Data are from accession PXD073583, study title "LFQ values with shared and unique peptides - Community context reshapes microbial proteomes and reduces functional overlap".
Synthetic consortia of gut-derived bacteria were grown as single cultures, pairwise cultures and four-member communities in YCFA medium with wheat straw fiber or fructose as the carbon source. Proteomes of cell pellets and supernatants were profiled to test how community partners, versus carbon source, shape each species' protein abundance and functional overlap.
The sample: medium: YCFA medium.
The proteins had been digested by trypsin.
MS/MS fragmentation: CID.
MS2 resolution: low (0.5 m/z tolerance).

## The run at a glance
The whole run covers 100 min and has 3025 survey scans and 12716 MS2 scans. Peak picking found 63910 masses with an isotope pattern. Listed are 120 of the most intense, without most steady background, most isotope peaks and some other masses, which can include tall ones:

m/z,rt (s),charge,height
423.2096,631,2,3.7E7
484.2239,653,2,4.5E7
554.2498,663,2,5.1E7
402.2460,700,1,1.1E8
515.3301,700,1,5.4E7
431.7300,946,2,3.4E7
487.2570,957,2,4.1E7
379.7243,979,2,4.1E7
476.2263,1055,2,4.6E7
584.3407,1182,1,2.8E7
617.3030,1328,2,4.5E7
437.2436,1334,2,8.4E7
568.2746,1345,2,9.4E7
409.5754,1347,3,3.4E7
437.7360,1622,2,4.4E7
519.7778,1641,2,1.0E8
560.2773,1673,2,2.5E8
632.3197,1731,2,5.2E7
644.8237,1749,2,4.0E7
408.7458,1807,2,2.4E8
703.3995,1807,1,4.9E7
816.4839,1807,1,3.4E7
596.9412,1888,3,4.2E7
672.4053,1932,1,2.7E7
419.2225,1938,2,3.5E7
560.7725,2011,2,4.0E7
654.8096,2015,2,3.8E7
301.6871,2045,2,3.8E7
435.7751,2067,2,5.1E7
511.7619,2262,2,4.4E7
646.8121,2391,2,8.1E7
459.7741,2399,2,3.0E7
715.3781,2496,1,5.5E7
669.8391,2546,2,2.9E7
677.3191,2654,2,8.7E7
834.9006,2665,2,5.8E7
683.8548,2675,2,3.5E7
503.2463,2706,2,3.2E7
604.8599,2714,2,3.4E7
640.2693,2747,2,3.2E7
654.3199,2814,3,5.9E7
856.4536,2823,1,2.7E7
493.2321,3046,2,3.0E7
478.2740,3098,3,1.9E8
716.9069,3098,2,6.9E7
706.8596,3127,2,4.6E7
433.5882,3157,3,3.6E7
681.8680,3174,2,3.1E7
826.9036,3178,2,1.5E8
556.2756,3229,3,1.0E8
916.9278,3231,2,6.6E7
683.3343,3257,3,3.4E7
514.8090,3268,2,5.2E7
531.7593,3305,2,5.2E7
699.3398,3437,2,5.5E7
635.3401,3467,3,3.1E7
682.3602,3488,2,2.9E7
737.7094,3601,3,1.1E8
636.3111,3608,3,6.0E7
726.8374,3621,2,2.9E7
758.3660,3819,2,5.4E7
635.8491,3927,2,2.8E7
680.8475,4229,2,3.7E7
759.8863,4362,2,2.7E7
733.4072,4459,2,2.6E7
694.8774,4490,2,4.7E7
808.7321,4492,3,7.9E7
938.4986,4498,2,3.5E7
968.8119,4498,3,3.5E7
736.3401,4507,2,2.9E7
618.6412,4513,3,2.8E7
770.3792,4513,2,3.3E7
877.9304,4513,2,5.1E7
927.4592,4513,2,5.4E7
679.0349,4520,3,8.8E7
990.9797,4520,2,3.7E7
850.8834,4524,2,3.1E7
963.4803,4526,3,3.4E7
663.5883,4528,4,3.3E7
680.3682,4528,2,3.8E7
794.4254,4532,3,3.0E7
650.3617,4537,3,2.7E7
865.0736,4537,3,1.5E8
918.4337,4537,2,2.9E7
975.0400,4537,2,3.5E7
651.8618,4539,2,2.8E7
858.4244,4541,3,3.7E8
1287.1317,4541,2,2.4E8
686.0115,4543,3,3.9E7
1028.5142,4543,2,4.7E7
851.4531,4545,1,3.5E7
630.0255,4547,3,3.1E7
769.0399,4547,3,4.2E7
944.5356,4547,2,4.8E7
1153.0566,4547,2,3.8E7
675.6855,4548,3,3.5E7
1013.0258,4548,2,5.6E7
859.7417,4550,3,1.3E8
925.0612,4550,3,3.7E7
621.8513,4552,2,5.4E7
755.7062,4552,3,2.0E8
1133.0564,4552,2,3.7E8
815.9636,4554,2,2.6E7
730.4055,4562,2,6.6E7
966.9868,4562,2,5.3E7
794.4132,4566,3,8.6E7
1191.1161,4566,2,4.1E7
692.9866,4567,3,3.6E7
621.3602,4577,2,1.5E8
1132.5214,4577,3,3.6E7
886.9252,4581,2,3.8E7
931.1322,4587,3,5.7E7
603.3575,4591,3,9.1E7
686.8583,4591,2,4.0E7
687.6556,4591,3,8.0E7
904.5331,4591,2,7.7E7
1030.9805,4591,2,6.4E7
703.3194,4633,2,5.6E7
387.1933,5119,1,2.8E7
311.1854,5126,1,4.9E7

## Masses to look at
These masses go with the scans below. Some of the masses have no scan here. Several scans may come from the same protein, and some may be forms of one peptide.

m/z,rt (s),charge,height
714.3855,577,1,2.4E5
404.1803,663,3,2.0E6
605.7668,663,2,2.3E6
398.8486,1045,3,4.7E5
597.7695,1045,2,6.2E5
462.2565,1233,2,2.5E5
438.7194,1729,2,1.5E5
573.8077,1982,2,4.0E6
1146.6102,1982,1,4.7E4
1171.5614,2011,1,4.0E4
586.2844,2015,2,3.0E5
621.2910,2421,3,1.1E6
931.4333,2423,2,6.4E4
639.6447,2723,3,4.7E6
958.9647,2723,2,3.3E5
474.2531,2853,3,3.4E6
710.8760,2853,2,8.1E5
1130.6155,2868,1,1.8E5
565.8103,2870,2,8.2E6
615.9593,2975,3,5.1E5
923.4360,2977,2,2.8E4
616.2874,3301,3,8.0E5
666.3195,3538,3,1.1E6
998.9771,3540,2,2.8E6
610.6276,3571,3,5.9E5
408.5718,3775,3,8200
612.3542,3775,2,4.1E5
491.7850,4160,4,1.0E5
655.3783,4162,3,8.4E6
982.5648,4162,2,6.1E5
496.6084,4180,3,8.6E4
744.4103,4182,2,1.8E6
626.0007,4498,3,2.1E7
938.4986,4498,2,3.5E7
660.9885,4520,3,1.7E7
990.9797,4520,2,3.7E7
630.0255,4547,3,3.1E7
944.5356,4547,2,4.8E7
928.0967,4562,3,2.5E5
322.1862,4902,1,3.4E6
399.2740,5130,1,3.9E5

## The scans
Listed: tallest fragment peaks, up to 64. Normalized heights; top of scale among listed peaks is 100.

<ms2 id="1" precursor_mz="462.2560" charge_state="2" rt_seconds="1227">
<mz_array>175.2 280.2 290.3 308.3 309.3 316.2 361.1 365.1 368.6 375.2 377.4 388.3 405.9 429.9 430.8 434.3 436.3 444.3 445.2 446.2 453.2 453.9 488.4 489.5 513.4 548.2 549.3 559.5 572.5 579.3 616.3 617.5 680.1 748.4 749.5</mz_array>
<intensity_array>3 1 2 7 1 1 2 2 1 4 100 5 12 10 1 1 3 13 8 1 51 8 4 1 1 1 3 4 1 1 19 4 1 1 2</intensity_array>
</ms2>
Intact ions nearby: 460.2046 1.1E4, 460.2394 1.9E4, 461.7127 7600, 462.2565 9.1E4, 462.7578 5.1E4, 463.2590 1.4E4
Top hit: IGHGALAER (confidence 0.99)
Protein: Polyribonucleotide nucleotidyltransferase (pnp, A0A1M6CEG3, Butyrivibrio fibrisolvens)
Peak labels:
- 175.2: y(1)
- 290.3: b(3)-H2O
- 308.3: b(3)
- 365.1: b(4)
- 375.2: y(3)
- 377.4: y(7)++
- 405.9: y(8)++
- 436.3: b(5)
- 453.2: precursor-H2O++
- 488.4: y(4)
- 489.5: y(4) 13C
- 549.3: b(6)
- 559.5: y(5)
- 616.3: y(6)
- 617.5: y(6) 13C
- 749.5: b(8)

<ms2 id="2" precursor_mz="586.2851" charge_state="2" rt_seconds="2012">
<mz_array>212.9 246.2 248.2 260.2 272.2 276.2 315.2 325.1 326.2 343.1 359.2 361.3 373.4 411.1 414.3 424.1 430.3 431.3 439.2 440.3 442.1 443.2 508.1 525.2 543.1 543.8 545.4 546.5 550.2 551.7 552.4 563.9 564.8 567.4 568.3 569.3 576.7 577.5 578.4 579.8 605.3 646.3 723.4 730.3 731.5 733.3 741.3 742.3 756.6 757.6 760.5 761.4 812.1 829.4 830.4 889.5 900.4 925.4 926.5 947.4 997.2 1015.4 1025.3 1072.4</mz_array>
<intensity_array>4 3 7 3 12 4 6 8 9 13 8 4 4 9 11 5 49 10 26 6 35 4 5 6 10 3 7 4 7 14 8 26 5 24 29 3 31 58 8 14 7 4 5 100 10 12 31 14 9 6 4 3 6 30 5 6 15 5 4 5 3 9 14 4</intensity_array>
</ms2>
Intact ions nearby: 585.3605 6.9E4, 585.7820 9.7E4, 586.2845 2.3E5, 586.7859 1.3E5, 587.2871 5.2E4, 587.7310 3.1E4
Top hit: VGDAVYQYEK (confidence 0.99)
Protein: Polyribonucleotide nucleotidyltransferase (pnp, A0A1M6CEG3, Butyrivibrio fibrisolvens)
Peak labels:
- 272.2: b(3)
- 276.2: y(2)
- 315.2: a(4)
- 325.1: b(4)-H2O
- 326.2: b(4)-NH3
- 343.1: b(4)
- 439.2: y(3)
- 440.3: y(3) 13C
- 442.1: b(5)
- 443.2: b(5) 13C
- 550.2: y(4)-NH3
- 567.4: y(4)
- 577.5: precursor-H2O++
- 605.3: b(6)
- 730.3: y(5)
- 733.3: b(7)
- 829.4: y(6)
- 830.4: y(6) 13C
- 900.4: y(7)
- 1015.4: y(8)

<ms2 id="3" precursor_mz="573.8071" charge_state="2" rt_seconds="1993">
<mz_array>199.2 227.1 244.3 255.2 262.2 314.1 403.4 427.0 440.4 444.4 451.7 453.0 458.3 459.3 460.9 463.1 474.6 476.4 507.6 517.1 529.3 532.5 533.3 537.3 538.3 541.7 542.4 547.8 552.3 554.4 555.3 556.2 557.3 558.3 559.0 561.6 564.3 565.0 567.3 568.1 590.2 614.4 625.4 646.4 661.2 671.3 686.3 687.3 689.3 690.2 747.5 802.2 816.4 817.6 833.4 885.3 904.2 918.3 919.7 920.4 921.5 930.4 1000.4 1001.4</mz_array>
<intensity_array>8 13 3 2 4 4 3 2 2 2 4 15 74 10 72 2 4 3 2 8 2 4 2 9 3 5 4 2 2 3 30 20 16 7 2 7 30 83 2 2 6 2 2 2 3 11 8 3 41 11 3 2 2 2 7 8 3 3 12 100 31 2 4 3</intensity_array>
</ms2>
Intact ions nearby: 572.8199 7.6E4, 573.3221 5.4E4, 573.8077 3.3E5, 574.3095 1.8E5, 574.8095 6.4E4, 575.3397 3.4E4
Top hit: IISM[+15.9949]EVPVDK (confidence 0.99)
Protein: Polyribonucleotide nucleotidyltransferase (pnp, A0A1M6CEG3, Butyrivibrio fibrisolvens)
Peak labels:
- 199.2: a(2)
- 227.1: b(2)
- 262.2: y(2)
- 314.1: b(3)
- 458.3: y(4)
- 459.3: y(4) 13C
- 460.9: y(8)++
- 565.0: precursor-H2O++
- 590.2: b(5)
- 661.2: a(6)
- 671.3: b(6)-H2O
- 686.3: y(6)
- 687.3: y(6) 13C
- 689.3: b(6)
- 690.2: b(6) 13C
- 816.4: y(7)-NH3
- 833.4: y(7)
- 885.3: b(8)
- 920.4: y(8)
- 921.5: y(8) 13C
- 1000.4: b(9)
- 1001.4: b(9) 13C

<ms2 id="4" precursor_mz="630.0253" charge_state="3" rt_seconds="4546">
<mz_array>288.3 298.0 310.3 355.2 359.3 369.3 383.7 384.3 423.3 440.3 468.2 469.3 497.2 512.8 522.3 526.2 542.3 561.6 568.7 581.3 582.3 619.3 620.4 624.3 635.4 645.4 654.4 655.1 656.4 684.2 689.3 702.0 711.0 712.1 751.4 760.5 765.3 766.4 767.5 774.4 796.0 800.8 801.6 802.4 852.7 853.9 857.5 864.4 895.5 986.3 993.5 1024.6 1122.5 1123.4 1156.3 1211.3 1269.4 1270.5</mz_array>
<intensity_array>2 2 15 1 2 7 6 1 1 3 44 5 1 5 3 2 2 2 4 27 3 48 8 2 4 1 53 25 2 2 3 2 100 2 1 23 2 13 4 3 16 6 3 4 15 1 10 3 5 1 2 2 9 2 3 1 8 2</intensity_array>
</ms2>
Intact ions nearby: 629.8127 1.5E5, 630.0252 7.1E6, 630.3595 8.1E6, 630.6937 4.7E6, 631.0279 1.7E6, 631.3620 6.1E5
Top hit: ALLAVLPSVEEFPYAIR (confidence 0.99)
Protein: Polyribonucleotide nucleotidyltransferase (pnp, A0A1M6CEG3, Butyrivibrio fibrisolvens)
Peak labels:
- 288.3: y(2)
- 310.3: y(5)++
- 359.3: y(3)
- 369.3: b(4)
- 440.3: a(5)
- 468.2: b(5)
- 469.3: b(5) 13C
- 512.8: y(8)++
- 522.3: y(4)
- 581.3: b(6)
- 582.3: b(6) 13C
- 619.3: y(5)
- 620.4: y(5) 13C
- 635.4: b(12)++
- 654.4: y(11)++
- 711.0: y(12)++
- 760.5: y(13)++
- 766.4: y(6)
- 767.5: y(6) 13C
- 796.0: y(14)++
- 800.8: b(15)++
- 852.7: y(15)++
- 857.5: b(16)++
- 864.4: b(9)
- 895.5: y(7)
- 1024.6: y(8)
- 1122.5: b(11)

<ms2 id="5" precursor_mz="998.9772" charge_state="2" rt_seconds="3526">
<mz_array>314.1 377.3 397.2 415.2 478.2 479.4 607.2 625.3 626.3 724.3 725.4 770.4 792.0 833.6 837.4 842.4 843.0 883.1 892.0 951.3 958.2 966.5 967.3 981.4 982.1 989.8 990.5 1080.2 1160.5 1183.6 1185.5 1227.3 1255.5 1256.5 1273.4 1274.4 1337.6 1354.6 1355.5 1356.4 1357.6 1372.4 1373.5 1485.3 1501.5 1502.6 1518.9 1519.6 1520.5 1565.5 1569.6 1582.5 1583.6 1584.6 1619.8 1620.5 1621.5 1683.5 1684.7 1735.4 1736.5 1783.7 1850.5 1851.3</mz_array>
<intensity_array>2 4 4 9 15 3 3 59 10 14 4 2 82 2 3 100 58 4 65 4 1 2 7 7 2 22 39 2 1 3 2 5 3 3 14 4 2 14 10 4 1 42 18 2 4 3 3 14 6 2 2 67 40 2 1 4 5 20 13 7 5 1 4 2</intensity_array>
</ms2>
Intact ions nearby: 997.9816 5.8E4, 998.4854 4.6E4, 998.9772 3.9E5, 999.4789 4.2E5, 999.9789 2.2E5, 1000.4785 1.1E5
Top hit: TIVTPEEM[+15.9949]ENLVFTDDK (confidence 0.99)
Protein: Polyribonucleotide nucleotidyltransferase (pnp, A0A1M6CEG3, Butyrivibrio fibrisolvens)
Peak labels:
- 314.1: b(3)
- 397.2: b(4)-H2O
- 415.2: b(4)
- 478.2: y(4)
- 607.2: y(5)-H2O
- 625.3: y(5)
- 626.3: y(5) 13C
- 724.3: y(6)
- 725.4: y(6) 13C
- 770.4: b(7)
- 792.0: y(13)++
- 837.4: y(7)
- 842.4: y(14)++
- 892.0: y(15)++
- 951.3: y(8)
- 989.8: precursor-H2O++
- 1160.5: b(10)
- 1227.3: y(10)
- 1255.5: b(11)-H2O
- 1273.4: b(11)
- 1274.4: b(11) 13C
- 1354.6: b(12)-H2O
- 1372.4: b(12)
- 1373.5: b(12) 13C
- 1501.5: b(13)-H2O
- 1519.6: b(13)
- 1520.5: b(13) 13C
- 1582.5: y(13)
- 1583.6: y(13) 13C
- 1620.5: b(14)
- 1683.5: y(14)
- 1684.7: y(14) 13C
- 1850.5: b(16)
- 1851.3: b(16) 13C

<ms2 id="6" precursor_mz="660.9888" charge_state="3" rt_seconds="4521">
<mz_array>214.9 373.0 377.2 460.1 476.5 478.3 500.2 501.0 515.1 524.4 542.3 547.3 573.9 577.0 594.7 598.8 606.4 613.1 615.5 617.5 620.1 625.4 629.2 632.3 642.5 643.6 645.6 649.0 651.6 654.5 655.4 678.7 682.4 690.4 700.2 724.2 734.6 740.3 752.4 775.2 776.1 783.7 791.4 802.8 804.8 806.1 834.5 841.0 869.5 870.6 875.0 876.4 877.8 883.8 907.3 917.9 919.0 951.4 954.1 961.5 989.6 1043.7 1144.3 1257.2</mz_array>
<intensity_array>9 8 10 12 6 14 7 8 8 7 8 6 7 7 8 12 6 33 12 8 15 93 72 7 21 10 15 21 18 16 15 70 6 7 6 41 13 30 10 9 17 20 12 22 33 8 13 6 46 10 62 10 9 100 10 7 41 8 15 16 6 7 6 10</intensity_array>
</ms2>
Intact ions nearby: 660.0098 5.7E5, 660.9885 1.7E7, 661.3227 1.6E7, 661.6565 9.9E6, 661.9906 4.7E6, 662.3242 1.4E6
Compared with scan 5, this peptide measures about 16.00 Da lighter. Recurring here: scan 5's y(4), y(5), y(6) and y(8). Shifted by that mass, divided by the ion's charge: scan 5's y(14)++ to 834.5, y(15)++ to 883.8.
Top hit: TIVTPEEMENLVFTDDK (confidence 0.99)
Protein: Polyribonucleotide nucleotidyltransferase (pnp, A0A1M6CEG3, Butyrivibrio fibrisolvens)
Peak labels:
- 377.2: y(3)
- 476.5: y(8)++
- 478.3: y(4)
- 606.4: y(10)++
- 625.4: y(5)
- 629.2: b(11)++
- 678.7: b(12)++
- 724.2: y(6)
- 752.4: b(13)++ or b(7)-H2O
- 802.8: b(14)++
- 834.5: y(14)++
- 875.0: y(15)-H2O++
- 883.8: y(15)++
- 917.9: b(16)++
- 951.4: y(8)

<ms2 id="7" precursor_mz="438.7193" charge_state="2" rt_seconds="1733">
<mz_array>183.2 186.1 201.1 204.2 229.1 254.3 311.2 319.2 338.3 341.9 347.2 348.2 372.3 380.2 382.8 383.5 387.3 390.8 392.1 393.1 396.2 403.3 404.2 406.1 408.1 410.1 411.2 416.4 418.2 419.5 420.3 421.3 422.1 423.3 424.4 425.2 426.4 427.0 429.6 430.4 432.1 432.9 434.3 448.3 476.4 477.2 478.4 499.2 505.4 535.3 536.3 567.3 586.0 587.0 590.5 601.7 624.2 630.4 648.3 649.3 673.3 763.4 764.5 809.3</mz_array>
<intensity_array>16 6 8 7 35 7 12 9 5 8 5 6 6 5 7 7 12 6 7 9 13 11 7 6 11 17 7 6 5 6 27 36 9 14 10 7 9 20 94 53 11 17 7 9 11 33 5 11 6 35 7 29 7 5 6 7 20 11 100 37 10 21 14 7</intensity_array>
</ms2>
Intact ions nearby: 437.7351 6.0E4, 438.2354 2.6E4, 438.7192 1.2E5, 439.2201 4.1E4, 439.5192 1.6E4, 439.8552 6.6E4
Top hit: IDITDDGK (confidence 0.99)
Protein: Polyribonucleotide nucleotidyltransferase (pnp, A0A1M6CEG3, Butyrivibrio fibrisolvens)
Peak labels:
- 186.1: y(2)-H2O
- 201.1: a(2)
- 204.2: y(2)
- 229.1: b(2)
- 319.2: y(3)
- 429.6: precursor-H2O++
- 434.3: y(4)
- 535.3: y(5)
- 536.3: y(5) 13C
- 630.4: y(6)-H2O
- 648.3: y(6)
- 649.3: y(6) 13C
- 673.3: b(6)
- 763.4: y(7)

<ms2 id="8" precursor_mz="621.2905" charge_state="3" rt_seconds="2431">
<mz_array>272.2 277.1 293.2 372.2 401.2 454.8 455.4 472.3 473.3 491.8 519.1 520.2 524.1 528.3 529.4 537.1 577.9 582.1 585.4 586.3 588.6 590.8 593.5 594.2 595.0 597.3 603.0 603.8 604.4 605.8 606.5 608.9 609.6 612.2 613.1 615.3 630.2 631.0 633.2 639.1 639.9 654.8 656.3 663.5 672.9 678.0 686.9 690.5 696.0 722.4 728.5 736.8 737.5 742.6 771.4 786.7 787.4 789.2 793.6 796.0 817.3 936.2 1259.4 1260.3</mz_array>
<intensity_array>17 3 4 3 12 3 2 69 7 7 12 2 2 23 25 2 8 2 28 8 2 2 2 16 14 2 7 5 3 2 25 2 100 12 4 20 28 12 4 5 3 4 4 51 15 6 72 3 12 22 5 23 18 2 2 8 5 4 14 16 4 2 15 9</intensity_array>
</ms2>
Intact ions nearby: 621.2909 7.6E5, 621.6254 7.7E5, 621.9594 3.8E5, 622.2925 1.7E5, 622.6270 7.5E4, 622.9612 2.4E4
Top hit: EFIM[+15.9949]NGVM[+15.9949]HDAIAEPR (confidence 0.99)
Protein: Polyribonucleotide nucleotidyltransferase (pnp, A0A1M6CEG3, Butyrivibrio fibrisolvens)
Peak labels:
- 272.2: y(2)
- 277.1: b(2)
- 293.2: y(5)++
- 372.2: b(3)-H2O
- 401.2: y(3)
- 454.8: y(8)++
- 472.3: y(4)
- 473.3: y(4) 13C
- 491.8: y(13)+++
- 528.3: y(9)++
- 529.4: y(14)+++
- 577.9: y(10)++
- 585.4: y(5)
- 586.3: y(5) 13C
- 603.8: b(10)++
- 606.5: y(11)++
- 615.3: precursor-H2O+++
- 630.2: b(11)-H2O++
- 633.2: b(5)-H2O
- 656.3: y(6)
- 663.5: y(12)++
- 686.9: b(12)-H2O++
- 690.5: b(6)-H2O
- 696.0: b(12)++
- 722.4: b(13)-H2O++
- 736.8: y(13)++
- 771.4: y(7)
- 793.6: y(14)++
- 796.0: b(14)++

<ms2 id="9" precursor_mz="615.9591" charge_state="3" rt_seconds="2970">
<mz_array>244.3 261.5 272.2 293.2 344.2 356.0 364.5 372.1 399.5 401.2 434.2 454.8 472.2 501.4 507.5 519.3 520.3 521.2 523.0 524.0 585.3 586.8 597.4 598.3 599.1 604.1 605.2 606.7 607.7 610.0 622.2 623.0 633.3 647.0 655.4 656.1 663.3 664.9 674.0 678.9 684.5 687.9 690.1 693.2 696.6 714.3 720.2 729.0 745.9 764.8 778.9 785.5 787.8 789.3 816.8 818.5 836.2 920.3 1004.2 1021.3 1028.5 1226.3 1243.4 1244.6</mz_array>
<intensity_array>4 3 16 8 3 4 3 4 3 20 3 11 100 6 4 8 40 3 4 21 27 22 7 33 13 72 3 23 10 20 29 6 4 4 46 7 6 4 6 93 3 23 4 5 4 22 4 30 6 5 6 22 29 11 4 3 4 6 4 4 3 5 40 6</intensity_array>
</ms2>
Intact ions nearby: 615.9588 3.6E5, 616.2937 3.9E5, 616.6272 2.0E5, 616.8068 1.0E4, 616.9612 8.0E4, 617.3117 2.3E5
Compared with scan 8, the neutral mass is about 15.99 Da lighter. Shared peaks include scan 8's y(2), y(3), y(4), y(5), y(5)++ and y(8)++. Shifted by that mass, divided by the ion's charge: scan 8's b(12)++ to 687.9, b(14)++ to 787.8, y(9)++ to 520.3, y(11)++ to 598.3, y(12)++ to 655.4.
Top hit: EFIM[+15.9949]NGVMHDAIAEPR (confidence 0.99)
Protein: Polyribonucleotide nucleotidyltransferase (pnp, A0A1M6CEG3, Butyrivibrio fibrisolvens)
Peak labels:
- 272.2: y(2)
- 293.2: y(5)++
- 401.2: y(3)
- 454.8: y(8)++
- 472.2: y(4)
- 519.3: b(4)-H2O
- 520.3: y(9)++
- 524.0: y(14)+++
- 585.3: y(5)
- 586.8: b(10)-H2O++
- 598.3: y(11)++
- 610.0: precursor-H2O+++
- 622.2: b(11)-H2O++
- 633.3: b(5)-H2O
- 655.4: y(12)++
- 678.9: b(12)-H2O++
- 687.9: b(12)++
- 714.3: b(13)-H2O++
- 729.0: y(13)++
- 785.5: y(14)++
- 787.8: b(14)++
- 789.3: b(7)-H2O

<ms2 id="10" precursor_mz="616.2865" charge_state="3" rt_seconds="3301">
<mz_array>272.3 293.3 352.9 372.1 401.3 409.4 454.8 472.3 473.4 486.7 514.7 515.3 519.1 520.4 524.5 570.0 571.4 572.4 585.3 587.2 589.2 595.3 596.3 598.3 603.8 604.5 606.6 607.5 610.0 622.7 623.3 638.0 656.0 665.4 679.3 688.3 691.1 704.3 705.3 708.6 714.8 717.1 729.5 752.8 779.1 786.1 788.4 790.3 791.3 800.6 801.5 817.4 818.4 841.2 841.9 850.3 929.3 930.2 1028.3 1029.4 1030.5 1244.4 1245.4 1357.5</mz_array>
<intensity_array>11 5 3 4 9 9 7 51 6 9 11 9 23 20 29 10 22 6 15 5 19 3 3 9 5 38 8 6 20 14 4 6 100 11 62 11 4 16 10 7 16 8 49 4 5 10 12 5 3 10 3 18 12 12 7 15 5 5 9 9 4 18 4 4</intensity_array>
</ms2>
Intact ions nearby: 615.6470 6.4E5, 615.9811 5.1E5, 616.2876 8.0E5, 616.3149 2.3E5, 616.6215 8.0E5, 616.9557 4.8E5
Against scan 9, the neutral mass is about 0.98 Da heavier. The peaks in common include scan 9's y(2), y(3), y(4), y(5), y(5)++, y(8)++, y(9)++ and y(11)++.
Top hit: EFIM[+15.9949]N[+0.9840]GVMHDAIAEPR (confidence 0.98)
Protein: Polyribonucleotide nucleotidyltransferase (pnp, A0A1M6CEG3, Butyrivibrio fibrisolvens)
Peak labels:
- 272.3: y(2)
- 293.3: y(5)++
- 372.1: b(3)-H2O
- 401.3: y(3)
- 454.8: y(8)++
- 472.3: y(4)
- 473.4: y(4) 13C
- 486.7: y(13)+++
- 520.4: y(9)++
- 524.5: y(14)+++
- 570.0: y(10)++
- 585.3: y(5)
- 596.3: b(10)++
- 598.3: y(11)++
- 622.7: b(11)-H2O++
- 656.0: y(12)++
- 679.3: b(12)-H2O++
- 688.3: b(12)++
- 714.8: b(13)-H2O++
- 729.5: y(13)++
- 786.1: y(14)++
- 788.4: b(14)++
- 790.3: b(7)-H2O

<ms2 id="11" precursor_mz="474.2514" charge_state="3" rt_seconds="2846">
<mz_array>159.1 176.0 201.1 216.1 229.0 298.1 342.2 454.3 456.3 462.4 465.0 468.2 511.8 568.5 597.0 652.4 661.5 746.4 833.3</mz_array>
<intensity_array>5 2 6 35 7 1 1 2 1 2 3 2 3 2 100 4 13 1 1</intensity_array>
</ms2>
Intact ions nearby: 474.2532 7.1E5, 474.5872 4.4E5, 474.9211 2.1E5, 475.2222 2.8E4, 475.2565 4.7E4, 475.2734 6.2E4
Top hit: VEGLDQFVTEKR (confidence 0.90)
Protein: Polyribonucleotide nucleotidyltransferase (pnp, A0A1M6CEG3, Butyrivibrio fibrisolvens)
Peak labels:
- 201.1: a(2)
- 229.0: b(2)
- 468.2: precursor-H2O+++
- 511.8: y(8)++
- 597.0: y(10)++
- 652.4: y(11)-H2O++
- 661.5: y(11)++

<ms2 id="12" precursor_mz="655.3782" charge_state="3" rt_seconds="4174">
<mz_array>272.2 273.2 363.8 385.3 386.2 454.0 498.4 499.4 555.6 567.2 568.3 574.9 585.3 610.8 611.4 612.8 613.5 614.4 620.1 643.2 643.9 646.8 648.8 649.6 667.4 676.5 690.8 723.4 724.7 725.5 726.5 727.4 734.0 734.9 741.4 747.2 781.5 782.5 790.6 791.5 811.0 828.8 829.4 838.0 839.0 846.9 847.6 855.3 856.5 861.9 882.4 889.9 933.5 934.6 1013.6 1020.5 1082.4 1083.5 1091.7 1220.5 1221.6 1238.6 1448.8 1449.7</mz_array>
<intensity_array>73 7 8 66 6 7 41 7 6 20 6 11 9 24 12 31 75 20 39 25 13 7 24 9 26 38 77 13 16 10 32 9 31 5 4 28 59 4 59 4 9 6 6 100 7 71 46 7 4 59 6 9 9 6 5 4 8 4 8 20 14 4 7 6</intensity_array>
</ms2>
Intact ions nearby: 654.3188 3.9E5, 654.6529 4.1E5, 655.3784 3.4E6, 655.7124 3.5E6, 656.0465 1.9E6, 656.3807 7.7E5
Top hit: EITQIRPLSAEIDLIPR (confidence 0.99)
Protein: Polyribonucleotide nucleotidyltransferase (pnp, A0A1M6CEG3, Butyrivibrio fibrisolvens)
Peak labels:
- 272.2: y(2)
- 363.8: y(6)++
- 385.3: y(3)
- 386.2: y(3) 13C
- 498.4: y(4)
- 499.4: y(4) 13C
- 574.9: y(15)+++
- 585.3: b(5)
- 612.8: y(11)++
- 613.5: y(5)
- 614.4: y(5) 13C
- 620.1: b(11)++
- 667.4: b(12)-H2O++
- 676.5: b(12)++
- 690.8: y(12)++
- 723.4: b(6)-H2O
- 726.5: y(6)
- 727.4: y(6) 13C
- 734.0: b(13)++
- 741.4: b(6)
- 747.2: y(13)++
- 781.5: b(14)-H2O++
- 790.6: b(14)++
- 811.0: y(14)++
- 838.0: b(15)-H2O++
- 846.9: b(15)++
- 861.9: y(15)++
- 933.5: b(8)-H2O
- 1013.6: y(9)
- 1091.7: b(10)-H2O
- 1238.6: b(11)
- 1448.8: b(13)-H2O
- 1449.7: b(13)-H2O 13C

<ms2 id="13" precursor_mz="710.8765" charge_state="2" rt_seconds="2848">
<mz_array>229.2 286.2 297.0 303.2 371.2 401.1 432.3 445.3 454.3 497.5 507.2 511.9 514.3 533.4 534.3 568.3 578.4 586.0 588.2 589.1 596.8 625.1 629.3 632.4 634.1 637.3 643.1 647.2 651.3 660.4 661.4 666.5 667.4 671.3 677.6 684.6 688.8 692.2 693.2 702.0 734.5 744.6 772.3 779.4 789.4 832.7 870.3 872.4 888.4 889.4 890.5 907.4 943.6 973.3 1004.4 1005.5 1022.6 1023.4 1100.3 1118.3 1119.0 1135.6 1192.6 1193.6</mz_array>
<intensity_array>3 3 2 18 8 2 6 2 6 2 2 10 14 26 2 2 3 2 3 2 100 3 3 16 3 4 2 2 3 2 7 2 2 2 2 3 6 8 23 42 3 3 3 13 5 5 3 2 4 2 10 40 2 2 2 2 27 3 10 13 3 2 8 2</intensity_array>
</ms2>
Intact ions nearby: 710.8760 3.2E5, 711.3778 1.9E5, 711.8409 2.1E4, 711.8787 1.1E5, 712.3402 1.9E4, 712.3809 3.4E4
Same neutral mass as scan 11, at another charge and at about the same time. The peaks in common include that scan's b(2), y(8)++, y(10)++ and y(11)++.
Top hit: VEGLDQFVTEKR (confidence 0.99)
Protein: Polyribonucleotide nucleotidyltransferase (pnp, A0A1M6CEG3, Butyrivibrio fibrisolvens)
Peak labels:
- 229.2: b(2)
- 303.2: y(2)
- 371.2: a(4)
- 432.3: y(3)
- 454.3: y(7)++
- 511.9: y(8)++
- 514.3: b(5)
- 533.4: y(4)
- 534.3: y(4) 13C
- 568.3: y(9)++
- 596.8: y(10)++
- 632.4: y(5)
- 661.4: y(11)++
- 702.0: precursor-H2O++
- 772.3: b(7)-NH3
- 779.4: y(6)
- 789.4: b(7)
- 888.4: b(8)
- 890.5: y(7)-NH3
- 907.4: y(7)
- 1005.5: y(8)-NH3
- 1022.6: y(8)
- 1023.4: y(8) 13C
- 1135.6: y(9)
- 1192.6: y(10)
- 1193.6: y(10) 13C

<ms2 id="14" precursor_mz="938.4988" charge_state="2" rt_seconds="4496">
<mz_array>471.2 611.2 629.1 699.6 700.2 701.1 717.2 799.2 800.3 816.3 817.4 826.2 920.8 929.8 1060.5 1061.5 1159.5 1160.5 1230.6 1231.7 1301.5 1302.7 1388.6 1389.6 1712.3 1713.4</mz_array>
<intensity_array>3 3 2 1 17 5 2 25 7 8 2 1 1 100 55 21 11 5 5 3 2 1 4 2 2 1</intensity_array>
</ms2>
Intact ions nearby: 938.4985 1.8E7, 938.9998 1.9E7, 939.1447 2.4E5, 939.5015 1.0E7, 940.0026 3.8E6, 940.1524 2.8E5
Top hit: QPYVSAAVPQEIFDAIK (confidence 0.90)
Protein: Polyribonucleotide nucleotidyltransferase (pnp, A0A1M6CEG3, Butyrivibrio fibrisolvens)
Peak labels:
- 471.2: b(4)-NH3
- 629.1: b(6)-NH3
- 700.2: b(7)-NH3
- 701.1: b(7)-NH3 13C
- 717.2: b(7)
- 799.2: b(8)-NH3
- 800.3: b(8)-NH3 13C
- 816.3: b(8)
- 929.8: precursor-H2O++
- 1060.5: y(9)
- 1061.5: y(9) 13C
- 1159.5: y(10)
- 1160.5: y(10) 13C
- 1230.6: y(11)
- 1231.7: y(11) 13C
- 1301.5: y(12)
- 1302.7: y(12) 13C
- 1388.6: y(13)
- 1389.6: y(13) 13C

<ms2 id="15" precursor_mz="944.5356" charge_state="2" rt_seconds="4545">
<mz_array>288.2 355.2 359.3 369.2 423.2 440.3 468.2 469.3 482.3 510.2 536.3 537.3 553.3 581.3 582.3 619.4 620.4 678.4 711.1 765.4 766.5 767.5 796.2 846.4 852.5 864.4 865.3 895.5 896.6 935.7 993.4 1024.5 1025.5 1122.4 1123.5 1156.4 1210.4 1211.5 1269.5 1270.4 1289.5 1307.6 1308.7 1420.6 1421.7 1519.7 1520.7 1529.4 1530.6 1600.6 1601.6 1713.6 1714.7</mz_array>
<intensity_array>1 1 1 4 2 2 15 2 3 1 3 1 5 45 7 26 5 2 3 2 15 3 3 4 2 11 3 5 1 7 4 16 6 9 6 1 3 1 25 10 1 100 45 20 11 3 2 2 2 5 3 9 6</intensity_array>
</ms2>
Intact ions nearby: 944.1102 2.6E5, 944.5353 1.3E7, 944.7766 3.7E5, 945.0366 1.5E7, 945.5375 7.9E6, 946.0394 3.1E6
Same neutral mass as scan 4, at another charge and at about the same time. The peaks in common include scan 4's b(9), b(11), y(2), y(5), y(6), y(7), y(8) and y(12)++.
Top hit: ALLAVLPSVEEFPYAIR (confidence 0.99)
Protein: Polyribonucleotide nucleotidyltransferase (pnp, A0A1M6CEG3, Butyrivibrio fibrisolvens)
Peak labels:
- 288.2: y(2)
- 369.2: b(4)
- 440.3: a(5)
- 468.2: b(5)
- 469.3: b(5) 13C
- 581.3: b(6)
- 582.3: b(6) 13C
- 619.4: y(5)
- 620.4: y(5) 13C
- 678.4: b(7)
- 711.1: y(12)++
- 765.4: b(8)
- 766.5: y(6)
- 767.5: y(6) 13C
- 846.4: b(9)-H2O
- 864.4: b(9)
- 865.3: b(9) 13C
- 895.5: y(7)
- 896.6: y(7) 13C
- 993.4: b(10)
- 1024.5: y(8)
- 1025.5: y(8) 13C
- 1122.4: b(11)
- 1210.4: y(10)
- 1211.5: y(10) 13C
- 1269.5: b(12)
- 1270.4: b(12) 13C
- 1289.5: y(11)-H2O
- 1307.6: y(11)
- 1308.7: y(11) 13C
- 1420.6: y(12)
- 1421.7: y(12) 13C
- 1519.7: y(13)
- 1520.7: y(13) 13C
- 1529.4: b(14)
- 1530.6: b(14) 13C
- 1600.6: b(15)
- 1601.6: b(15) 13C
- 1713.6: b(16)
- 1714.7: b(16) 13C

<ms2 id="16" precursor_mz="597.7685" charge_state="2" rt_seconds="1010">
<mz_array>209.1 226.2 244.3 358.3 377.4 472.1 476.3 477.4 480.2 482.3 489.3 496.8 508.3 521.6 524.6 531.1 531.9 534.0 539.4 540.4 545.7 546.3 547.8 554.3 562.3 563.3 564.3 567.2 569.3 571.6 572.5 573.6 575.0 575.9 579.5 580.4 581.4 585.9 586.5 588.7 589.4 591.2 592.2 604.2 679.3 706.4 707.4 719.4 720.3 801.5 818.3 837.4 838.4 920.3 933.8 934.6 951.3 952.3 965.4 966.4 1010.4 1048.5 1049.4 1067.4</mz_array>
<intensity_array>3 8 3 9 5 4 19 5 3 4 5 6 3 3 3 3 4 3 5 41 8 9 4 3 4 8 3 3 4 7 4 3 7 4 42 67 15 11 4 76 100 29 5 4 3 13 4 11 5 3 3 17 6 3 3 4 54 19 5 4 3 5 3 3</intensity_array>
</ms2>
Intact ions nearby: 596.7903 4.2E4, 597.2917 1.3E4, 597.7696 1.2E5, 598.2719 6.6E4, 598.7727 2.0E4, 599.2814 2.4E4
Top hit: DKNMDDVTEK (confidence 0.99)
Protein: Polyribonucleotide nucleotidyltransferase (pnp, A0A1M6CEG3, Butyrivibrio fibrisolvens)
Peak labels:
- 226.2: b(2)-H2O
- 244.3: b(2)
- 358.3: b(3)
- 377.4: y(3)
- 472.1: b(4)-NH3
- 476.3: y(4)
- 477.4: y(4) 13C
- 489.3: b(4)
- 540.4: y(9)++
- 588.7: precursor-H2O++
- 591.2: y(5)
- 592.2: y(5) 13C
- 604.2: b(5)
- 706.4: y(6)
- 707.4: y(6) 13C
- 719.4: b(6)
- 720.3: b(6) 13C
- 818.3: b(7)
- 837.4: y(7)
- 838.4: y(7) 13C
- 951.3: y(8)
- 952.3: y(8) 13C
- 1048.5: b(9)
- 1049.4: b(9) 13C

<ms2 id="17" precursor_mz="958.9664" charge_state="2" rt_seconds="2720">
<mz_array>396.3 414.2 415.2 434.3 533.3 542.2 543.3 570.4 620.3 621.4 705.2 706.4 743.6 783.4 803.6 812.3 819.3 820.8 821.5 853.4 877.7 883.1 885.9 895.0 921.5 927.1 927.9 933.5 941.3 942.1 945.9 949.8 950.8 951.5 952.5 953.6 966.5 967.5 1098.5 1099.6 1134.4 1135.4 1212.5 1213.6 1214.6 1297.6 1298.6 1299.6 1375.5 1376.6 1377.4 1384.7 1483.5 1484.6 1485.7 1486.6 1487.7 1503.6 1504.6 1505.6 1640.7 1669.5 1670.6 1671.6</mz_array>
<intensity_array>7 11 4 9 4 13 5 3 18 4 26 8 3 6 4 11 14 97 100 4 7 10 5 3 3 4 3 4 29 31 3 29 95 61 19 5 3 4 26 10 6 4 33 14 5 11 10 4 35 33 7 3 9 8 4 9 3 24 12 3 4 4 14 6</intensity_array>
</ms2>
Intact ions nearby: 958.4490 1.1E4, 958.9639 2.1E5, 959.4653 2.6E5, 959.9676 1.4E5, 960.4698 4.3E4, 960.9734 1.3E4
Top hit: YIHQYNFPAYSVGETK (confidence 0.99)
Protein: Polyribonucleotide nucleotidyltransferase (pnp, A0A1M6CEG3, Butyrivibrio fibrisolvens)
Peak labels:
- 396.3: b(3)-H2O
- 414.2: b(3)
- 415.2: b(3) 13C
- 434.3: y(4)
- 533.3: y(5)
- 542.2: b(4)
- 543.3: b(4) 13C
- 620.3: y(6)
- 621.4: y(6) 13C
- 705.2: b(5)
- 706.4: b(5) 13C
- 783.4: y(7)
- 819.3: b(6)
- 820.8: y(14)++
- 885.9: b(15)++
- 933.5: y(9)-H2O
- 949.8: precursor-H2O++
- 950.8: precursor-NH3++
- 951.5: y(9)
- 952.5: y(9) 13C
- 966.5: b(7)
- 1098.5: y(10)
- 1099.6: y(10) 13C
- 1134.4: b(9)
- 1135.4: b(9) 13C
- 1212.5: y(11)
- 1213.6: y(11) 13C
- 1297.6: b(10)
- 1298.6: b(10) 13C
- 1375.5: y(12)
- 1376.6: y(12) 13C
- 1384.7: b(11)
- 1483.5: b(12)
- 1484.6: b(12) 13C
- 1486.6: y(13)-NH3
- 1487.7: y(13)-NH3 13C
- 1503.6: y(13)
- 1504.6: y(13) 13C
- 1640.7: y(14)

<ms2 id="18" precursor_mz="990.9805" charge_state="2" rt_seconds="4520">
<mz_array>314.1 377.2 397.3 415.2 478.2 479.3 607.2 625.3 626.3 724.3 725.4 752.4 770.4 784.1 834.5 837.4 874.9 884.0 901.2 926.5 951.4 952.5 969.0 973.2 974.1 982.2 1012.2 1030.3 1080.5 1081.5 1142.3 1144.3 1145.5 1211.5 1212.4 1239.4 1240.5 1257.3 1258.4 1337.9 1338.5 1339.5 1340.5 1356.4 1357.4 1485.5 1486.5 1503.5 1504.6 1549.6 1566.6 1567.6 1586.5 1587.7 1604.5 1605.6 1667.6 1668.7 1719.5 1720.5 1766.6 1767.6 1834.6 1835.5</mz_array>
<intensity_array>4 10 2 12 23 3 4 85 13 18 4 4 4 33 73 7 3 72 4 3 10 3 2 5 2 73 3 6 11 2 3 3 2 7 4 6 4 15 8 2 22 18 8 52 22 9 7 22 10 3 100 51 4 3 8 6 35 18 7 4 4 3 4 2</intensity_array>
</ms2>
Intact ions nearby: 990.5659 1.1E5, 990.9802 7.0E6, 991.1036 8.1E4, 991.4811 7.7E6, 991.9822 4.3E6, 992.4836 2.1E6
Same neutral mass as scan 6, at another charge and at about the same time. Shared peaks include that scan's y(3), y(4), y(5), y(6), y(8), y(14)++ and y(15)++.
Top hit: TIVTPEEMENLVFTDDK (confidence 0.99)
Protein: Polyribonucleotide nucleotidyltransferase (pnp, A0A1M6CEG3, Butyrivibrio fibrisolvens)
Peak labels:
- 314.1: b(3)
- 377.2: y(3)
- 397.3: b(4)-H2O
- 415.2: b(4)
- 478.2: y(4)
- 479.3: y(4) 13C
- 607.2: y(5)-H2O
- 625.3: y(5)
- 626.3: y(5) 13C
- 724.3: y(6)
- 725.4: y(6) 13C
- 752.4: b(7)-H2O
- 770.4: b(7)
- 784.1: y(13)++
- 834.5: y(14)++
- 837.4: y(7)
- 874.9: y(15)-H2O++
- 884.0: y(15)++
- 901.2: b(8)
- 951.4: y(8)
- 952.5: y(8) 13C
- 982.2: precursor-H2O++
- 1030.3: b(9)
- 1080.5: y(9)
- 1081.5: y(9) 13C
- 1144.3: b(10)
- 1211.5: y(10)
- 1212.4: y(10) 13C
- 1257.3: b(11)
- 1258.4: b(11) 13C
- 1338.5: b(12)-H2O
- 1339.5: b(12)-H2O 13C
- 1356.4: b(12)
- 1357.4: b(12) 13C
- 1485.5: b(13)-H2O
- 1503.5: b(13)
- 1504.6: b(13) 13C
- 1549.6: y(13)-NH3
- 1566.6: y(13)
- 1567.6: y(13) 13C
- 1604.5: b(14)
- 1605.6: b(14) 13C
- 1667.6: y(14)
- 1668.7: y(14) 13C
- 1766.6: y(15)
- 1767.6: y(15) 13C
- 1834.6: b(16)
- 1835.5: b(16) 13C

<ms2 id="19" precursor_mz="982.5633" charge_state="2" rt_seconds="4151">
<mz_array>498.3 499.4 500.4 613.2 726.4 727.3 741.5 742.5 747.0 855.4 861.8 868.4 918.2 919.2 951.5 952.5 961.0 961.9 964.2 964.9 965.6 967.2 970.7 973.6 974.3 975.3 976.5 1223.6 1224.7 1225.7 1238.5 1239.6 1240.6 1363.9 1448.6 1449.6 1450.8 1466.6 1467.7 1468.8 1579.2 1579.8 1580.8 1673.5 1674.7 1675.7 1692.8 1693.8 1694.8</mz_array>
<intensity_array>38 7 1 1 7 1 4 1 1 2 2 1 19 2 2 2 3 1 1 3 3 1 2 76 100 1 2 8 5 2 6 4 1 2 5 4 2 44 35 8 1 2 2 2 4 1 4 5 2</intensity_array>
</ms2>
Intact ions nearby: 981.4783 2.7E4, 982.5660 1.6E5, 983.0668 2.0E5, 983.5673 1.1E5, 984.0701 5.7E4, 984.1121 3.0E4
The same neutral mass as scan 12, at another charge and at about the same time. The peaks in common include that scan's b(6), b(11), y(4) and y(6).
Top hit: EITQIRPLSAEIDLIPR (confidence 0.99)
Protein: Polyribonucleotide nucleotidyltransferase (pnp, A0A1M6CEG3, Butyrivibrio fibrisolvens)
Peak labels:
- 498.3: y(4)
- 499.4: y(4) 13C
- 726.4: y(6)
- 727.3: y(6) 13C
- 741.5: b(6)
- 742.5: b(6) 13C
- 855.4: y(7)
- 918.2: y(16)++
- 951.5: b(8)
- 973.6: precursor-H2O++
- 1223.6: y(11)
- 1224.7: y(11) 13C
- 1238.5: b(11)
- 1239.6: b(11) 13C
- 1448.6: b(13)-H2O
- 1466.6: b(13)
- 1467.7: b(13) 13C
- 1579.8: b(14)
- 1580.8: b(14) 13C
- 1674.7: b(15)-H2O
- 1675.7: b(15)-H2O 13C
- 1692.8: b(15)
- 1693.8: b(15) 13C

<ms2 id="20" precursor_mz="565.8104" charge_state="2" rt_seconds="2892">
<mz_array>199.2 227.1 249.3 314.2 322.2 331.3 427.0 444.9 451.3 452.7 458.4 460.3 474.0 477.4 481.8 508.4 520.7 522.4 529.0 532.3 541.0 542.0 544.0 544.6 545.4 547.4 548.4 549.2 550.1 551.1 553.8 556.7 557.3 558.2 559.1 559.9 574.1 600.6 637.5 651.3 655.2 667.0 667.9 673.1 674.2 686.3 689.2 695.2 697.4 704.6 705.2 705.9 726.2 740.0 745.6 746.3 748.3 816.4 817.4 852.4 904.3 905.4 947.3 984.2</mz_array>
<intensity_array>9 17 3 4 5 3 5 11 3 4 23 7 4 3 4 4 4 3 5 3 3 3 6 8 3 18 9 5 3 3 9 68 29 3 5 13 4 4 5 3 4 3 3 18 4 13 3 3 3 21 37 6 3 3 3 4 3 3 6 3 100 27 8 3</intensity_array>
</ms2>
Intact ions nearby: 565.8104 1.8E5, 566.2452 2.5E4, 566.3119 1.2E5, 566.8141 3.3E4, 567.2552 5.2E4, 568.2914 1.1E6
Compared with scan 3, this peptide measures about 15.99 Da lighter. Recurring here: that scan's b(2), b(3), y(4) and y(6). Shifted by that mass, divided by the ion's charge: scan 3's y(7) to 817.4, y(8) to 904.3, y(8)++ to 452.7.
Top hit: IISMEVPVDK (confidence 0.99)
Protein: Polyribonucleotide nucleotidyltransferase (pnp, A0A1M6CEG3, Butyrivibrio fibrisolvens)
Peak labels:
- 199.2: a(2)
- 227.1: b(2)
- 314.2: b(3)
- 452.7: y(8)++
- 458.4: y(4)
- 556.7: precursor-H2O++
- 557.3: y(5)
- 558.2: y(5) 13C
- 686.3: y(6)
- 817.4: y(7)
- 904.3: y(8)
- 905.4: y(8) 13C

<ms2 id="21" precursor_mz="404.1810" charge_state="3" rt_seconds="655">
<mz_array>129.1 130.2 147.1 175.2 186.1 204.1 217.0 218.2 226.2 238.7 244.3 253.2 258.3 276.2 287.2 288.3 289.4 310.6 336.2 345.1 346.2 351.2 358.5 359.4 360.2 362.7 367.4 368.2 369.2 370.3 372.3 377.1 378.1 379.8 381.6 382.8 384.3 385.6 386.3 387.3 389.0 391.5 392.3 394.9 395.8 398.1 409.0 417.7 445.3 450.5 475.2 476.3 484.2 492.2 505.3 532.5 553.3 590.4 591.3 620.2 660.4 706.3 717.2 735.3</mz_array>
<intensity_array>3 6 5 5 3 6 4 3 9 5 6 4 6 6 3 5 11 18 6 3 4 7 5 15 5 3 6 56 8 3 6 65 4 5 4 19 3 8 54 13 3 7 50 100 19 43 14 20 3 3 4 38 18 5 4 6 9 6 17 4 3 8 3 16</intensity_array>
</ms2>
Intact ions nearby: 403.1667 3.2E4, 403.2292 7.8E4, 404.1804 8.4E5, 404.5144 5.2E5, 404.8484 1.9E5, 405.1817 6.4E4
Relative to scan 16, the neutral mass is about 16.00 Da heavier. Shared peaks include that scan's y(3), y(4), y(5) and y(6). Moved by the same mass: that scan's b(4) to 505.3, b(5) to 620.2, b(6) to 735.3.
Top hit: DKNM[+15.9949]DDVTEK (confidence 0.99)
Protein: Polyribonucleotide nucleotidyltransferase (pnp, A0A1M6CEG3, Butyrivibrio fibrisolvens)
Peak labels:
- 129.1: y(1)-H2O
- 147.1: y(1)
- 276.2: y(2)
- 310.6: b(5)++
- 368.2: b(6)++
- 377.1: y(3)
- 378.1: y(3) 13C
- 398.1: precursor-H2O+++
- 417.7: b(7)++
- 476.3: y(4)
- 484.2: y(8)++
- 505.3: b(4)
- 591.3: y(5)
- 620.2: b(5)
- 706.3: y(6)
- 717.2: b(6)-H2O
- 735.3: b(6)

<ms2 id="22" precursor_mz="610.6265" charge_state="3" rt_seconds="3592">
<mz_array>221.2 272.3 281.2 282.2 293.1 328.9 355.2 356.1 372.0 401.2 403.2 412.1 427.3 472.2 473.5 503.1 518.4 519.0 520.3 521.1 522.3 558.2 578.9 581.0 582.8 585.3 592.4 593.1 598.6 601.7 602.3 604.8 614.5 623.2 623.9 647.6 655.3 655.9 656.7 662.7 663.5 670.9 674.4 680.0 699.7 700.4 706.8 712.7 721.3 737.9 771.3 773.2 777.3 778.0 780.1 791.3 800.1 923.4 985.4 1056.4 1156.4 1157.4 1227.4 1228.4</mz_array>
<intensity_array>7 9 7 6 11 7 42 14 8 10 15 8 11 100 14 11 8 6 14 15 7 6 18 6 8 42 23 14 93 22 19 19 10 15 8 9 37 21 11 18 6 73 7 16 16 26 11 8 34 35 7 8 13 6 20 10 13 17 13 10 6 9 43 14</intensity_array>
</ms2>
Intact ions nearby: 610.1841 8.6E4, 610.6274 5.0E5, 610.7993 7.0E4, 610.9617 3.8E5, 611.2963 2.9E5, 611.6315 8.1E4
Relative to scan 9, the neutral mass is about 16.00 Da lighter. Recurring here: scan 9's y(2), y(3), y(4), y(5), y(5)++, y(9)++, y(11)++ and y(12)++. Moved by the same mass, divided by the ion's charge: scan 9's b(12)++ to 680.0, b(14)++ to 780.1, y(13)++ to 721.3, y(14)++ to 777.3.
Top hit: EFIMNGVMHDAIAEPR (confidence 0.99)
Protein: Polyribonucleotide nucleotidyltransferase (pnp, A0A1M6CEG3, Butyrivibrio fibrisolvens)
Peak labels:
- 272.3: y(2)
- 293.1: y(5)++
- 328.9: y(6)++
- 401.2: y(3)
- 472.2: y(4)
- 503.1: b(4)-H2O
- 520.3: y(9)++
- 521.1: b(4)
- 578.9: b(10)-H2O++
- 585.3: y(5)
- 598.6: y(11)++
- 604.8: precursor-H2O+++
- 623.2: b(11)++
- 655.3: y(12)++
- 670.9: b(12)-H2O++
- 674.4: b(6)-H2O
- 680.0: b(12)++
- 721.3: y(13)++
- 771.3: y(7)
- 773.2: b(7)-H2O
- 777.3: y(14)++
- 780.1: b(14)++
- 791.3: b(7)
- 1156.4: b(10)-H2O

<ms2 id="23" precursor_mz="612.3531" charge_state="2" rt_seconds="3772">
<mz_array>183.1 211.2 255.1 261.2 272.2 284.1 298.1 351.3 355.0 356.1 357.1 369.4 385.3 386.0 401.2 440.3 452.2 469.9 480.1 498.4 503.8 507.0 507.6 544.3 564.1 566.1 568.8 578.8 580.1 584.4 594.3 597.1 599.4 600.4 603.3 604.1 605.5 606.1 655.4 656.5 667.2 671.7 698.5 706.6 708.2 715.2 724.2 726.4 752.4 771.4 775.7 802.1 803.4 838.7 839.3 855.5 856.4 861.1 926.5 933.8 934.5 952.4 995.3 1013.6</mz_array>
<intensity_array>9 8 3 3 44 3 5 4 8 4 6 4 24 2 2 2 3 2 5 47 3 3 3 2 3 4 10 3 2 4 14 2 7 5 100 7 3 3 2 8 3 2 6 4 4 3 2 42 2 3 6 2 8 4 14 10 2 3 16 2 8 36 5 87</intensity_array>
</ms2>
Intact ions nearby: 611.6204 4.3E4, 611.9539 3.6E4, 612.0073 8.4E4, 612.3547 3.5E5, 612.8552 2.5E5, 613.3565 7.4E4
Against scan 19, this peptide measures about 740.42 Da lighter. Recurring here: that scan's y(4) and y(7). Shifted by that mass: scan 19's b(8) to 211.2 (b(2) here), b(14) to 839.3 (b(8) here), b(15) to 952.4 (b(9) here).
Top hit: PLSAEIDLIPR (confidence 0.99)
Protein: Polyribonucleotide nucleotidyltransferase (pnp, A0A1M6CEG3, Butyrivibrio fibrisolvens)
Peak labels:
- 183.1: a(2)
- 211.2: b(2)
- 255.1: y(2)-NH3
- 272.2: y(2)
- 298.1: b(3)
- 351.3: b(4)-H2O
- 385.3: y(3)
- 498.4: y(4)
- 594.3: b(6)-NH3
- 603.3: precursor-H2O++
- 726.4: y(6) or b(7)
- 839.3: b(8)
- 855.5: y(7)
- 856.4: y(7) 13C
- 926.5: y(8)
- 934.5: b(9)-H2O
- 952.4: b(9)
- 1013.6: y(9)

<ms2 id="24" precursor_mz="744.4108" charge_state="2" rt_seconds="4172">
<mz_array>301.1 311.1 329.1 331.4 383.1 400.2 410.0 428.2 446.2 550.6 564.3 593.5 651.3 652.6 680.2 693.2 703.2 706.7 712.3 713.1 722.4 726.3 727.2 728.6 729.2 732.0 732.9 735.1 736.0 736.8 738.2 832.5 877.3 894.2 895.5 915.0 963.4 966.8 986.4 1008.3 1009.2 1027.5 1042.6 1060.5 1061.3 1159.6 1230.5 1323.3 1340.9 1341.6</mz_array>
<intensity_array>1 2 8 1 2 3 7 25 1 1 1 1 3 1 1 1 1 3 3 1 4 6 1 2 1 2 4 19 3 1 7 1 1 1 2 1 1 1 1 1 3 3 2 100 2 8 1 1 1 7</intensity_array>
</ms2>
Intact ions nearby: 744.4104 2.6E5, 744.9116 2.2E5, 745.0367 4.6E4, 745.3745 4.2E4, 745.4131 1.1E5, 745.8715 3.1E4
Compared with scan 14, the neutral mass is about 388.18 Da lighter. Recurring here: that scan's y(9) and y(10). Moved by the same mass: scan 14's b(7) to 329.1 (b(4) here), b(8) to 428.2 (b(5) here).
Top hit: VSAAVPQEIFDAIK (confidence 0.99)
Protein: Polyribonucleotide nucleotidyltransferase (pnp, A0A1M6CEG3, Butyrivibrio fibrisolvens)
Peak labels:
- 329.1: b(4)
- 400.2: a(5)
- 428.2: b(5)
- 651.3: y(12)++
- 735.1: precursor-H2O++
- 1060.5: y(9)
- 1159.6: y(10)
- 1341.6: b(13)

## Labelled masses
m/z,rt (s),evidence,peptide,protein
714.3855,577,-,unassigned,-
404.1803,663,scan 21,DKNM[+15.9949]DDVTEK,pnp
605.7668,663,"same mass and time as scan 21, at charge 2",DKNM[+15.9949]DDVTEK,pnp
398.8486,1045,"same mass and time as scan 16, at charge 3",DKNMDDVTEK,pnp
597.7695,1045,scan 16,DKNMDDVTEK,pnp
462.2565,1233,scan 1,IGHGALAER,pnp
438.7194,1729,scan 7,IDITDDGK,pnp
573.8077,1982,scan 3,IISM[+15.9949]EVPVDK,pnp
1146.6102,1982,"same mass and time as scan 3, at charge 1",IISM[+15.9949]EVPVDK,pnp
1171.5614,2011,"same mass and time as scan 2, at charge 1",VGDAVYQYEK,pnp
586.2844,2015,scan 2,VGDAVYQYEK,pnp
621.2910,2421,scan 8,EFIM[+15.9949]NGVM[+15.9949]HDAIAEPR,pnp
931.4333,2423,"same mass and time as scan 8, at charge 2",EFIM[+15.9949]NGVM[+15.9949]HDAIAEPR,pnp
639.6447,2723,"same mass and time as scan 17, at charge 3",YIHQYNFPAYSVGETK,pnp
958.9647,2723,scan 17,YIHQYNFPAYSVGETK,pnp
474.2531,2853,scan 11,VEGLDQFVTEKR,pnp
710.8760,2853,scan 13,VEGLDQFVTEKR,pnp
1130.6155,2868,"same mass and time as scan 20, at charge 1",IISMEVPVDK,pnp
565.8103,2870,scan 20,IISMEVPVDK,pnp
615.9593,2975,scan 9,EFIM[+15.9949]NGVMHDAIAEPR,pnp
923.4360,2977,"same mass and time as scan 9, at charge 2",EFIM[+15.9949]NGVMHDAIAEPR,pnp
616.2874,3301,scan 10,EFIM[+15.9949]N[+0.9840]GVMHDAIAEPR,pnp
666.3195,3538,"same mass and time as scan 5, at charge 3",TIVTPEEM[+15.9949]ENLVFTDDK,pnp
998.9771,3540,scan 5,TIVTPEEM[+15.9949]ENLVFTDDK,pnp
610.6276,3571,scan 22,EFIMNGVMHDAIAEPR,pnp
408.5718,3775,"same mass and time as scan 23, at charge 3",PLSAEIDLIPR,pnp
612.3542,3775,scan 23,PLSAEIDLIPR,pnp
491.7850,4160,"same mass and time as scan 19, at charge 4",EITQIRPLSAEIDLIPR,pnp
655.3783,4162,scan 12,EITQIRPLSAEIDLIPR,pnp
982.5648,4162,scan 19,EITQIRPLSAEIDLIPR,pnp
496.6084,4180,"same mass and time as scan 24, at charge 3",VSAAVPQEIFDAIK,pnp
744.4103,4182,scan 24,VSAAVPQEIFDAIK,pnp
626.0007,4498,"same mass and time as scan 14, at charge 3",QPYVSAAVPQEIFDAIK,pnp
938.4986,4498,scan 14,QPYVSAAVPQEIFDAIK,pnp
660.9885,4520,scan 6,TIVTPEEMENLVFTDDK,pnp
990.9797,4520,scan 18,TIVTPEEMENLVFTDDK,pnp
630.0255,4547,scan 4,ALLAVLPSVEEFPYAIR,pnp
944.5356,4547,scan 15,ALLAVLPSVEEFPYAIR,pnp
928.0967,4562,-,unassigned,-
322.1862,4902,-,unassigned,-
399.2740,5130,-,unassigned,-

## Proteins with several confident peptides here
- Scans 1, 2, 3, 4, 5, 6, 7, 8, 9, 10, 11, 12, 13, 14, 15, 16, 17, 18, 19, 20, 21, 22, 23 and 24: 14 peptides of Polyribonucleotide nucleotidyltransferase (pnp, A0A1M6CEG3, Butyrivibrio fibrisolvens). These scans cover residues 229-262, 266-275, 292-301, 319-335, 364-391, 401-426, 533-548, 558-567 and 590-597 of its 698 residues.